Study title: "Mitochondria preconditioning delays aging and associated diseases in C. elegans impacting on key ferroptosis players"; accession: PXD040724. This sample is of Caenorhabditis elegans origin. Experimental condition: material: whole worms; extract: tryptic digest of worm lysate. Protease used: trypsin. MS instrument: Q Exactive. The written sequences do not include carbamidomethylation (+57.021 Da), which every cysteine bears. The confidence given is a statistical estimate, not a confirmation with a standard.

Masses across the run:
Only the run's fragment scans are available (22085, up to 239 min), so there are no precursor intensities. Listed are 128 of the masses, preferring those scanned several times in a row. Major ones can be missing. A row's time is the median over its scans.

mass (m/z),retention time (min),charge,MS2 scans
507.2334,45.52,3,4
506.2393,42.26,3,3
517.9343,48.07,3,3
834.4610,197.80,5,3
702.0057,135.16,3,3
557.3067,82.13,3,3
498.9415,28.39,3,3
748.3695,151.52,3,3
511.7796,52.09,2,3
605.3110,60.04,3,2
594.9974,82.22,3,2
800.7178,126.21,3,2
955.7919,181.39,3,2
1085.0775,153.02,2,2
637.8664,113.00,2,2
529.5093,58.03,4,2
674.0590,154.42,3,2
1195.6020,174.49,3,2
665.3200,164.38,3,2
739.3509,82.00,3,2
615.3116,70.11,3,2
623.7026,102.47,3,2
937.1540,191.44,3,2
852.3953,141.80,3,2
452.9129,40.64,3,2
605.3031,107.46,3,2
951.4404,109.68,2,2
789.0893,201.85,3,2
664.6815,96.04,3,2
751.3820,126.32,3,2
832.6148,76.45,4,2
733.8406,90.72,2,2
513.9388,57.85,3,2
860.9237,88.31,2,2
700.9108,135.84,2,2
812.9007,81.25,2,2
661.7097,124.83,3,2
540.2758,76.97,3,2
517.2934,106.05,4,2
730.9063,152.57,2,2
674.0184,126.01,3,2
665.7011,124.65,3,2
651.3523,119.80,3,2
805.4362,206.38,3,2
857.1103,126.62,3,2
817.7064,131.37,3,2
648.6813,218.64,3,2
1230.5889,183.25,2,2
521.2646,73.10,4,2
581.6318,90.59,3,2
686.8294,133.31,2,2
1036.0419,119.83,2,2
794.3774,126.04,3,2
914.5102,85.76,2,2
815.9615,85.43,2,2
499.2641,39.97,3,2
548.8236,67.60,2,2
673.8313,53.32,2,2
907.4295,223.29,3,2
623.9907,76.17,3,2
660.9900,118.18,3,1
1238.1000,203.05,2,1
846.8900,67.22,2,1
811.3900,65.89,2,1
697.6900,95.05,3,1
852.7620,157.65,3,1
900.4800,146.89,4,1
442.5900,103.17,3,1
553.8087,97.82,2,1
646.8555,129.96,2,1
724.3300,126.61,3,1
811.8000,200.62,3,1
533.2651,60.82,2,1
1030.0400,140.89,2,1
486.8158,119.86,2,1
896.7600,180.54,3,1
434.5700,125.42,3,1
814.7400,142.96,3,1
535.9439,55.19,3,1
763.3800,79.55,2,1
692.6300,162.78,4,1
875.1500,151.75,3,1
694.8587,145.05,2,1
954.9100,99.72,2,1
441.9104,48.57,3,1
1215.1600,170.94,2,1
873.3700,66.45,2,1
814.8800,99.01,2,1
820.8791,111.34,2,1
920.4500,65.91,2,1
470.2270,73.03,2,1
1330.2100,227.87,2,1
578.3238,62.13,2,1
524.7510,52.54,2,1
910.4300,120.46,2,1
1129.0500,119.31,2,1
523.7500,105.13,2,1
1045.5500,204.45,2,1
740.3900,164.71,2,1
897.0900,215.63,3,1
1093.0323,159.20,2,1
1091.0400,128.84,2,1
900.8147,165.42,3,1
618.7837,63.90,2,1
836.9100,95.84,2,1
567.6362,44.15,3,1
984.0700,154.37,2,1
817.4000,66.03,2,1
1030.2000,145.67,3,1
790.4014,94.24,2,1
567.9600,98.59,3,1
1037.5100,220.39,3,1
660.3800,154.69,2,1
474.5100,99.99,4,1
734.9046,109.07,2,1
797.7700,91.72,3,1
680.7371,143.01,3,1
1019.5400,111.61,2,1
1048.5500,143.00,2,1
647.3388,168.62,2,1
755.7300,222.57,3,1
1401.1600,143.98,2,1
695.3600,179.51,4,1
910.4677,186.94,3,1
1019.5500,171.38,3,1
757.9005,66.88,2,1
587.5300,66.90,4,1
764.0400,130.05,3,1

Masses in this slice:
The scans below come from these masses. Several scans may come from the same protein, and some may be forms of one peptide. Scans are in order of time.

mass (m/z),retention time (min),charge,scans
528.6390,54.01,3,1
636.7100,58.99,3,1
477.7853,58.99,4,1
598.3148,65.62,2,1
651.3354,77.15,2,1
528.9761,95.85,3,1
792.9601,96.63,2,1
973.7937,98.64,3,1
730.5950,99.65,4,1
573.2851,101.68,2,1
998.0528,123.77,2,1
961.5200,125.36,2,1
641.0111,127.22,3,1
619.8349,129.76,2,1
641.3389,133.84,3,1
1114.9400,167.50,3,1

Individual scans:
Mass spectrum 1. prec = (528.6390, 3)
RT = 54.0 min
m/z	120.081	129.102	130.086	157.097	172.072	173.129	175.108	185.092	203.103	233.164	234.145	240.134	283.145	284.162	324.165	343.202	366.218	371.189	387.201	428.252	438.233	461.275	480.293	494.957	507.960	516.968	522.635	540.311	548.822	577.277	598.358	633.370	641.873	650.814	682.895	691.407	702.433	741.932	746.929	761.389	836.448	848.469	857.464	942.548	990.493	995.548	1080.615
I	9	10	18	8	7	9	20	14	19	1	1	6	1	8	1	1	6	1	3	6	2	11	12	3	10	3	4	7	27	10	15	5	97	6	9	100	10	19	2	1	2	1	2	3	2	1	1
Fragment annotation:
Imm-F 120.081
a2 175.108
b2-H2O 185.092
b2 203.103
b3-H2O 284.162
int SVH 324.165
y6-NH3^2 343.202
b4-H2O 371.189
y11^3 428.252
y12^3 461.275
y8^2 480.293
y13^3 494.957
p-H2O^3 522.635
y9-NH3^2 540.311
y9^2 548.822
y10^2 598.358
y11^2 641.873
y12-NH3^2 682.895
y12^2 691.407
y6 702.433
y13^2 741.932
y8-NH3 942.548
Top candidate: TTVSVHTRPVAFIR
Chance of being right: 0.99
Close rivals: -

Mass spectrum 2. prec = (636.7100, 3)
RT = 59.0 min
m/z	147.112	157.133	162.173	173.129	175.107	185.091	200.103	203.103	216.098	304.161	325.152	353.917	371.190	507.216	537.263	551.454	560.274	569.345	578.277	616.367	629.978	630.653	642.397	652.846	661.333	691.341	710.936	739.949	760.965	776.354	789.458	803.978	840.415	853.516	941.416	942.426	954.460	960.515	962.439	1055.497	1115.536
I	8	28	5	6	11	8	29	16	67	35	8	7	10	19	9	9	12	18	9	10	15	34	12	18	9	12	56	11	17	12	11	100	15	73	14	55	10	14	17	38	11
Compared with scan 1, this peptide measures about 324.21 Da heavier. The peaks in common include scan 1's b2. Moved by the same mass, divided by the ion's charge: that scan's y8^2 to 642.397 (y11^2 here), y9^2 to 710.936 (y12^2 here), y11^2 to 803.978 (y14^2 here), y12^2 to 853.516 (y15^2 here), y12^3 to 569.345 (y15^3 here).
Fragment annotation:
y1 147.112
a2 175.107
b2-H2O 185.091
b2 203.103
b6-H2O^2 304.161
b4-H2O 371.190
y15^3 569.345
y11^2 642.397
y12^2 710.936
y14^2 803.978
y15^2 853.516
Top candidate: TTVSVHTRPVAFIRVPK
Chance of being right: 0.90
Close rivals: -

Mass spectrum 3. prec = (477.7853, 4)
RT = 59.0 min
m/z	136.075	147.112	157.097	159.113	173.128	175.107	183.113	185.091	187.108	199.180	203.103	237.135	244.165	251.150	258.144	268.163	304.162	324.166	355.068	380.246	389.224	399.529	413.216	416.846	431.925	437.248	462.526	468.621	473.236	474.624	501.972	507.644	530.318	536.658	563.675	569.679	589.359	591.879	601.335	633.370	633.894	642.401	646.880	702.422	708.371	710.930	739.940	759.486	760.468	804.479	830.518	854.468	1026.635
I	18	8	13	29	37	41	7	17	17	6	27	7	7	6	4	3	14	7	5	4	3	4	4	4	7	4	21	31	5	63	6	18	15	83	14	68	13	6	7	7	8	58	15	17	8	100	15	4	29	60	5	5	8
Same neutral mass as scan 2, in a different charge state and at about the same time. The peaks in common include that scan's b2, y1, y11^2 and y12^2.
Fragment annotation:
y1 147.112
a2 175.107
b2-H2O 185.091
b2 203.103
y2 244.165
int PVA 268.163
b6-H2O^2 304.162
int SVH 324.166
y6^2 380.246
y10^2 591.879
y11-NH3^2 633.894
y11^2 642.401
y12-NH3^2 702.422
b7-H2O 708.371
y12^2 710.930
y6 759.486
y13^2 760.468
y7 830.518
y9 1026.635
Top candidate: TTVSVHTRPVAFIRVPK
Chance of being right: 0.99
Close rivals: -

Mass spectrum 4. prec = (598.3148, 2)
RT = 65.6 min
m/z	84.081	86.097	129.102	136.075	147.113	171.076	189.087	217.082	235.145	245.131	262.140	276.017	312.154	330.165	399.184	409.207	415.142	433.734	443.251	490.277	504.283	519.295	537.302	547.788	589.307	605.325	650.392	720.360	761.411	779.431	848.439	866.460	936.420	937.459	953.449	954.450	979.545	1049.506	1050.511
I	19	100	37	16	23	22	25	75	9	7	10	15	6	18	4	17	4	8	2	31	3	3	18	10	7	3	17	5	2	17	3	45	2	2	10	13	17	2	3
Fragment annotation:
Imm-K-NH3 84.081
Imm-L/I 86.097
y1-H2O 129.102
y1 147.113
a2 189.087
b2 217.082
y2 262.140
b3-H2O 312.154
b3 330.165
b4-H2O 399.184
y3 409.207
y7^2 433.734
int LSEI 443.251
y8^2 490.277
int IKFD 504.283
y4-H2O 519.295
y4 537.302
y9^2 547.788
p-H2O^2 589.307
y5 650.392
y6-H2O 761.411
y6 779.431
y7 866.460
y8 979.545
b9 1049.506
Top candidate: TDLSEIKFDK
Chance of being right: 0.99
Close rivals: -

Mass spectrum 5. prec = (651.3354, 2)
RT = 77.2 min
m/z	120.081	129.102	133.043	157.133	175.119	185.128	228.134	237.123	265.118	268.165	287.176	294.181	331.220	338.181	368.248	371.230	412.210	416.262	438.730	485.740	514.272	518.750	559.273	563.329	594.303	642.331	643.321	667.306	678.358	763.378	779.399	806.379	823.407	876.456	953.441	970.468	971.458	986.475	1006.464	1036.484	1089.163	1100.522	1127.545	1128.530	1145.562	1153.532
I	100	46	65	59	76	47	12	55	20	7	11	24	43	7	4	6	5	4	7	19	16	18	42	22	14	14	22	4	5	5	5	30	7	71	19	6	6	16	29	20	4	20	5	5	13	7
Fragment annotation:
Imm-F 120.081
a2 157.133
y1 175.119
b2 185.128
y2 331.220
y6^2 412.210
y7^2 485.740
y4-NH3 514.272
y8^2 559.273
b5 642.331
y5-NH3 643.321
y6-NH3 806.379
y6 823.407
b8-H2O 953.441
y7 970.468
b8 971.458
y8-NH3 1100.522
b9 1127.545
Top candidate: ALFFYEAERR
Chance of being right: 0.99
Close rivals: -

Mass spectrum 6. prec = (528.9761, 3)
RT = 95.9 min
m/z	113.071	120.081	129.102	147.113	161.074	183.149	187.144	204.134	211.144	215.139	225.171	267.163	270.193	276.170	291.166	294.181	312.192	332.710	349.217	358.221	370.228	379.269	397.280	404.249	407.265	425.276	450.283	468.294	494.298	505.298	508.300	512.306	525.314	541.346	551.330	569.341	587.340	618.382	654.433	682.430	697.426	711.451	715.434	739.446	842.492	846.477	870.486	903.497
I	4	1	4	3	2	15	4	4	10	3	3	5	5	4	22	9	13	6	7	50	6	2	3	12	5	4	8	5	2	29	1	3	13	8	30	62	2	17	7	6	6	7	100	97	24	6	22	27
Fragment annotation:
y1-H2O 129.102
y1 147.113
int IP-CO 183.149
int TI-CO 187.144
y2 204.134
int IP 211.144
int TI 215.139
b2 270.193
b5-H2O^2 276.170
y3 291.166
int IPT-H2O 294.181
int IPT 312.192
b6-H2O^2 332.710
y7-H2O^2 349.217
y7^2 358.221
b7^2 370.228
y4 404.249
int PLTI 425.276
b4-H2O 450.283
b4 468.294
y5 505.298
int PLTIS 512.306
a5 541.346
b5-H2O 551.330
b5 569.341
y6 618.382
a6 654.433
b6 682.430
y7-H2O 697.426
a7 711.451
y7 715.434
b7 739.446
a8 842.492
y8 846.477
b8 870.486
y9 903.497
Top candidate: RIPTTIGMPLTISGK
Chance of being right: 0.99
Close rivals: -

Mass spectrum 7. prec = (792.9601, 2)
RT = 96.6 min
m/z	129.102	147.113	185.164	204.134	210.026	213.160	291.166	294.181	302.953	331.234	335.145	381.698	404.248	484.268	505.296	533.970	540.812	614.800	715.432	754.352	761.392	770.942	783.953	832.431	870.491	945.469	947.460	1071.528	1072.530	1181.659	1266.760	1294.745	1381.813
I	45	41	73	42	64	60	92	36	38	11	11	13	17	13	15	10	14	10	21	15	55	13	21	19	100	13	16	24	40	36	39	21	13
The same neutral mass as scan 6, in a different charge state. Recurring here: that scan's b8, y1, y2, y3, y4, y5 and y7.
Fragment annotation:
y1-H2O 129.102
y1 147.113
y2 204.134
y3 291.166
y4 404.248
b9^2 484.268
y5 505.296
b10^2 540.812
y7 715.432
p-H2O^2 783.953
b8 870.491
b11 1181.659
a12 1266.760
b12 1294.745
Top candidate: RIPTTIGMPLTISGK
Chance of being right: 0.99
Close rivals: -

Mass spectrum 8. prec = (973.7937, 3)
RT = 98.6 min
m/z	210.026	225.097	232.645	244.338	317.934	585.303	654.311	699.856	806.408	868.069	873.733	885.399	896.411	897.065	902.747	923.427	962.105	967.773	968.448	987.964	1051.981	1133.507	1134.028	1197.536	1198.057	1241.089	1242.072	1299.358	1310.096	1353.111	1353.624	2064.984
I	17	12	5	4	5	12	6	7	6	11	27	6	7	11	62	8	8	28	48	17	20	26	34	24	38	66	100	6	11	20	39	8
Fragment annotation:
y9^2 585.303
b6 654.311
p-H2O^3 967.773
y16^2 987.964
y17^2 1051.981
y18^2 1133.507
y19^2 1197.536
y20^2 1241.089
y22^2 1353.111
y22^2+i 1353.624
Top candidate: TISHSQYQMSTEEIDRQYETFGLR
Chance of being right: 0.90
Close rivals: -

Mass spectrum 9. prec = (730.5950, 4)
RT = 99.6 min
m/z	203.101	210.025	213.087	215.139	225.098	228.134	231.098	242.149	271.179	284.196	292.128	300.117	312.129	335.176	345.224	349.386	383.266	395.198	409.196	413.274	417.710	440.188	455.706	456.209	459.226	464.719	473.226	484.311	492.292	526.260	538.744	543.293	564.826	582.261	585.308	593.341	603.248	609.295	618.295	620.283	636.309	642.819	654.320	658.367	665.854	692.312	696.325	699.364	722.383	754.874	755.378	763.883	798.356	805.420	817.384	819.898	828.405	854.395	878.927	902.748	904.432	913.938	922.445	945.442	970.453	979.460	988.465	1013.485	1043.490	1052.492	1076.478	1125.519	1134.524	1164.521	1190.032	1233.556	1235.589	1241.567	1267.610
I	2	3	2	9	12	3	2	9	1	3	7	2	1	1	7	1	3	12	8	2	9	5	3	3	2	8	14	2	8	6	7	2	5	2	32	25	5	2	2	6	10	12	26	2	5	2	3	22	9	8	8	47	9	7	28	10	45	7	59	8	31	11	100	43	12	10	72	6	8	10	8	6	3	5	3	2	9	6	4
Fragment annotation:
int TE-CO 203.101
int TE-H2O 213.087
b2 215.139
int SH 225.098
int TE 231.098
y2-NH3 271.179
int QY 292.128
int SHS 312.129
y3 345.224
b7^2 409.196
int SHSQ 440.188
b8^2 473.226
y4 492.292
b5 526.260
b9^2 538.744
b10^2 582.261
y9^2 585.308
y5 593.341
b6-H2O 636.309
y10^2 642.819
b6 654.320
y11^2 699.364
y6 722.383
y12-H2O^2 754.874
y12-H2O^2+i 755.378
y12^2 763.883
b7 817.384
y13-NH3^2 819.898
y13^2 828.405
y14^2 878.927
y15-NH3^2 913.938
y15^2 922.445
b8 945.442
y16-NH3^2 979.460
y17-NH3^2 1043.490
b9 1076.478
y10-NH3 1267.610
Top candidate: TISHSQYQMSTEEIDRQYETFGLR
Chance of being right: 0.99
Close rivals: -

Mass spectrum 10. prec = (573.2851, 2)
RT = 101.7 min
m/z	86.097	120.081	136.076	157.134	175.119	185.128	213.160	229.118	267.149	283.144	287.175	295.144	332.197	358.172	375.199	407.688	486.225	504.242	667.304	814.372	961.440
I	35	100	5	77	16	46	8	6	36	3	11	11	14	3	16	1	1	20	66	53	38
Compared with scan 5, the neutral mass is about 156.10 Da lighter. Recurring here: that scan's b2 and y1. Shifted by that mass, divided by the ion's charge: scan 5's y6 to 667.304 (y5 here), y7 to 814.372 (y6 here), y7^2 to 407.688 (y6^2 here).
Fragment annotation:
Imm-L/I 86.097
Imm-F 120.081
Imm-Y 136.076
a2 157.134
y1 175.119
b2 185.128
int FF-CO 267.149
int FF 295.144
b3 332.197
y3-NH3 358.172
y3 375.199
y6^2 407.688
y4 504.242
y5 667.304
y6 814.372
y7 961.440
Top candidate: ALFFYEAER
Chance of being right: 0.99
Close rivals: -

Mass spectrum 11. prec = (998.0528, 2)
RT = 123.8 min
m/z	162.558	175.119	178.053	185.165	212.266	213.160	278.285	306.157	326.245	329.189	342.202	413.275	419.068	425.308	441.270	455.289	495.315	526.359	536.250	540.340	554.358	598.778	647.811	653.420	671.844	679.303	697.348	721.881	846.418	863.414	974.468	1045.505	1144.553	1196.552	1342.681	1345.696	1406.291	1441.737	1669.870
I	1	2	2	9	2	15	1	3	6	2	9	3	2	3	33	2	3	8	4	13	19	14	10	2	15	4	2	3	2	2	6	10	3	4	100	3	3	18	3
Fragment annotation:
y1 175.119
a2 185.165
b2 213.160
y2 306.157
b3 326.245
int LDI 342.202
a4 413.275
b4 441.270
a5 526.359
y4 536.250
b5 554.358
b6 653.420
y12^2 671.844
y8 974.468
y9 1045.505
y12 1342.681
y13 1441.737
y15 1669.870
Top candidate: LVLDIVPTVATTHVTEMR
Chance of being right: 0.99
Close rivals: -

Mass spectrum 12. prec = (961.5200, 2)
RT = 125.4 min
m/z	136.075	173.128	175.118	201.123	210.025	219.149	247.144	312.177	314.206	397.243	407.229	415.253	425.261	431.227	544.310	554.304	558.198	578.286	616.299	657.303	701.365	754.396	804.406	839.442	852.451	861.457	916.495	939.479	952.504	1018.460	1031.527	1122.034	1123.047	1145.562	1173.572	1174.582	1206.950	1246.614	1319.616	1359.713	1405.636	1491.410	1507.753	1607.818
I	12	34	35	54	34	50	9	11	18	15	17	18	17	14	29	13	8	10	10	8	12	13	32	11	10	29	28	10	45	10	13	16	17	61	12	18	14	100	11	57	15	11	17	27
Fragment annotation:
a2 173.128
y1 175.118
b2 201.123
y2 312.177
b3 314.206
b4-H2O 397.243
b4 415.253
y3 425.261
b5-H2O 544.310
y4 554.304
y5 701.365
y13^2 804.406
y7 916.495
p-NH3^2 952.504
y8 1031.527
y9 1145.562
y10 1246.614
y13 1607.818
Top candidate: SLLTFLTNDSKFELHR via the M+1 peak
Chance of being right: 0.99
Close rivals: -

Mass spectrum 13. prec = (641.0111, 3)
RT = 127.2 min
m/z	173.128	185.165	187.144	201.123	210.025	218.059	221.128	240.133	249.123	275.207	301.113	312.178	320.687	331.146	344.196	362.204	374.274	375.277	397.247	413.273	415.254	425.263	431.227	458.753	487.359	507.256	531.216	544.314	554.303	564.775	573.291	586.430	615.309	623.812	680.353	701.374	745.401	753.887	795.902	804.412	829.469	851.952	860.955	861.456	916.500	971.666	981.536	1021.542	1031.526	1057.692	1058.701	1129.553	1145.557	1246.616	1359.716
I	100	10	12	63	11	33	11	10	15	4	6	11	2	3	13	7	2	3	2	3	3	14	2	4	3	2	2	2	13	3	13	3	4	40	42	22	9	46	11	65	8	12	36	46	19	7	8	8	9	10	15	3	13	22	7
Fragment annotation:
a2 173.128
b2 201.123
int TF-CO 221.128
int TF 249.123
y2 312.178
int LTF-H2O 344.196
int LTF 362.204
b4-H2O 397.247
b4 415.254
y3 425.263
y7^2 458.753
y8-H2O^2 507.256
b5-H2O 544.314
y4 554.303
y9-NH3^2 564.775
y9^2 573.291
y10^2 623.812
y11^2 680.353
y5 701.374
y12^2 753.887
y13-NH3^2 795.902
y13^2 804.412
y6 829.469
y14-H2O^2 851.952
y14^2 860.955
y14^2+i 861.456
y7 916.500
y8 1031.526
y9 1145.557
y10 1246.616
y11 1359.716
Top candidate: SLLTFLTNDSKFELHR
Chance of being right: 0.99
Close rivals: -
Likely also present: GCIVDANMSALSLVIVKK, charge 3, m/z 640.02; its peaks: b2 218.059, y2 275.207, b3 331.146, y3 374.274, y4 487.359, y5 586.430, y10 1057.692

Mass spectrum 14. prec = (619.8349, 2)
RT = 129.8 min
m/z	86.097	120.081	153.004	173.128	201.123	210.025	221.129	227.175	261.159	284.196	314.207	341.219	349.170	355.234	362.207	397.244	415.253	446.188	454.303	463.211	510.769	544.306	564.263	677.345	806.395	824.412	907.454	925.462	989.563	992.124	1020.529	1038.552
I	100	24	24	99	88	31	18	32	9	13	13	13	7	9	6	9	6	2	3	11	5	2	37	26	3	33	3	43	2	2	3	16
Against scan 13, the neutral mass is about 682.36 Da lighter. The peaks in common include scan 13's b2 and b4. Shifted by that mass: scan 13's y8 to 349.170 (y3 here), y9 to 463.211 (y4 here), y10 to 564.263 (y5 here), y11 to 677.345 (y6 here).
Fragment annotation:
Imm-L/I 86.097
Imm-F 120.081
a2 173.128
b2 201.123
int LL 227.175
int FL 261.159
b3 314.207
y3 349.170
int LTF 362.207
b4-H2O 397.244
b4 415.253
y4-NH3 446.188
y4 463.211
y9-H2O^2 510.769
b5-H2O 544.306
y5 564.263
y6 677.345
y7-H2O 806.395
y7 824.412
y8-H2O 907.454
y8 925.462
y9-H2O 1020.529
y9 1038.552
Top candidate: SLLTFLTNDSK
Chance of being right: 0.99
Close rivals: -

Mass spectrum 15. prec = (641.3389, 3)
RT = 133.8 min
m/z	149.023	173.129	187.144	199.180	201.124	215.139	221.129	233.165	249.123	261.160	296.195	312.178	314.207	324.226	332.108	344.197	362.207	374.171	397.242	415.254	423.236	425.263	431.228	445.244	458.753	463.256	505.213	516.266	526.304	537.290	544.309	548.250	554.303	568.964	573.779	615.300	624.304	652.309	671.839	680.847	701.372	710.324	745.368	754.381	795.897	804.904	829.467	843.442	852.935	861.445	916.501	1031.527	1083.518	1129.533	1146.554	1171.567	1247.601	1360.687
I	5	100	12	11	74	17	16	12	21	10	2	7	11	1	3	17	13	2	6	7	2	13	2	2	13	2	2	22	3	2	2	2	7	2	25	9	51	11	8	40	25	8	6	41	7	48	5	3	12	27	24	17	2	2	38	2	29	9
Relative to scan 13, this peptide measures about 0.98 Da heavier. Shared peaks include scan 13's y2, y3, y4, y5, y6, y7, y7^2 and y8. Moved by the same mass, divided by the ion's charge: that scan's y9 to 1146.554, y9^2 to 573.779, y10 to 1247.601, y10^2 to 624.304, y11 to 1360.687.
Fragment annotation:
a2 173.129
int LT-CO 187.144
b2 201.124
int LT 215.139
int TF-CO 221.129
int FL-CO 233.165
int TF 249.123
int FL 261.160
b3-H2O 296.195
y2 312.178
b3 314.207
int TN(+0.98)D 332.108
int LTF-H2O 344.197
int LTF 362.207
b4-H2O 397.242
b4 415.254
y3 425.263
y7^2 458.753
int TFLT 463.256
y8^2 516.266
b5-H2O 544.309
y4 554.303
y9^2 573.779
y10-H2O^2 615.300
y10^2 624.304
y11-H2O^2 671.839
y11^2 680.847
y5 701.372
y12-H2O^2 745.368
y12^2 754.381
y13-H2O^2 795.897
y13^2 804.904
y6 829.467
y14-NH3^2 852.935
y14^2 861.445
y7 916.501
y8 1031.527
y9-NH3 1129.533
y9 1146.554
y10 1247.601
y11 1360.687
Top candidate: SLLTFLTN(+0.98)DSKFELHR
Chance of being right: 0.99
Close rivals: -

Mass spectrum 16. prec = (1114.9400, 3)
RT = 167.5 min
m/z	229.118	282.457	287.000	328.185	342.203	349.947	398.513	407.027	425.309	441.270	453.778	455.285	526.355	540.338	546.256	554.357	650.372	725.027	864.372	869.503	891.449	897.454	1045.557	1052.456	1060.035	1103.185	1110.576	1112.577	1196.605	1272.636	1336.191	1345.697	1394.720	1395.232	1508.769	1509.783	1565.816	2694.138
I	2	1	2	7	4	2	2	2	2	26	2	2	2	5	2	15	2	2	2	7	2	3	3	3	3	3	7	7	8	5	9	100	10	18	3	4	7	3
Fragment annotation:
y6-H2O^2 328.185
int LDI 342.203
b4 441.270
a5 526.355
b5 554.357
y8 869.503
y14^2 891.449
y17^2 1060.035
y18^2 1110.576
y20^2 1196.605
y23-H2O^2 1336.191
y24^2 1394.720
y24^2+i 1395.232
y26^2 1508.769
Top candidate: LVLDIVPTVATTHVTEMRFWYPVIEQGVK via the M+1 peak
Chance of being right: 0.90
Close rivals: -

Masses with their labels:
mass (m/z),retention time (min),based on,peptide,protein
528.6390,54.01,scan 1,TTVSVHTRPVAFIR,vit-3 (or a close relative)
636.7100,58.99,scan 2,TTVSVHTRPVAFIRVPK,vit-3 (or a close relative)
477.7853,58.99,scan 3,TTVSVHTRPVAFIRVPK,vit-3 (or a close relative)
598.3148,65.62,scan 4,TDLSEIKFDK,vit-3 (or a close relative)
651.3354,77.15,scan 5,ALFFYEAERR,vit-3 (or a close relative)
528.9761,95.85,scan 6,RIPTTIGMPLTISGK,vit-3 (or a close relative)
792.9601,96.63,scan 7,RIPTTIGMPLTISGK,vit-3 (or a close relative)
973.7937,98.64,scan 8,TISHSQYQMSTEEIDRQYETFGLR,vit-3 (or a close relative)
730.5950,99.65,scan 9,TISHSQYQMSTEEIDRQYETFGLR,vit-3 (or a close relative)
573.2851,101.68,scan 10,ALFFYEAER,vit-3 (or a close relative)
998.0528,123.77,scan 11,LVLDIVPTVATTHVTEMR,vit-3 (or a close relative)
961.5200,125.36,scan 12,SLLTFLTNDSKFELHR via the M+1 peak,vit-3 (or a close relative)
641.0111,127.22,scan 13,SLLTFLTNDSKFELHR,vit-3 (or a close relative)
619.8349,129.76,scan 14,SLLTFLTNDSK,vit-3 (or a close relative)
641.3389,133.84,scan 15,SLLTFLTN(+0.98)DSKFELHR,vit-3 (or a close relative)
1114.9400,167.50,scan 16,LVLDIVPTVATTHVTEMRFWYPVIEQGVK via the M+1 peak,vit-3 (or a close relative)

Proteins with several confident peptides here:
- Scans 1, 2, 3, 4, 5, 6, 7, 8, 9, 10, 11, 12, 13, 14, 15 and 16: 11 peptides of Vitellogenin-3 (vit-3, Q9N4J2). These scans cover residues 805-844, 866-894, 932-948, 961-984 and 1032-1041 of its 1603 residues. Each could also come from a close relative.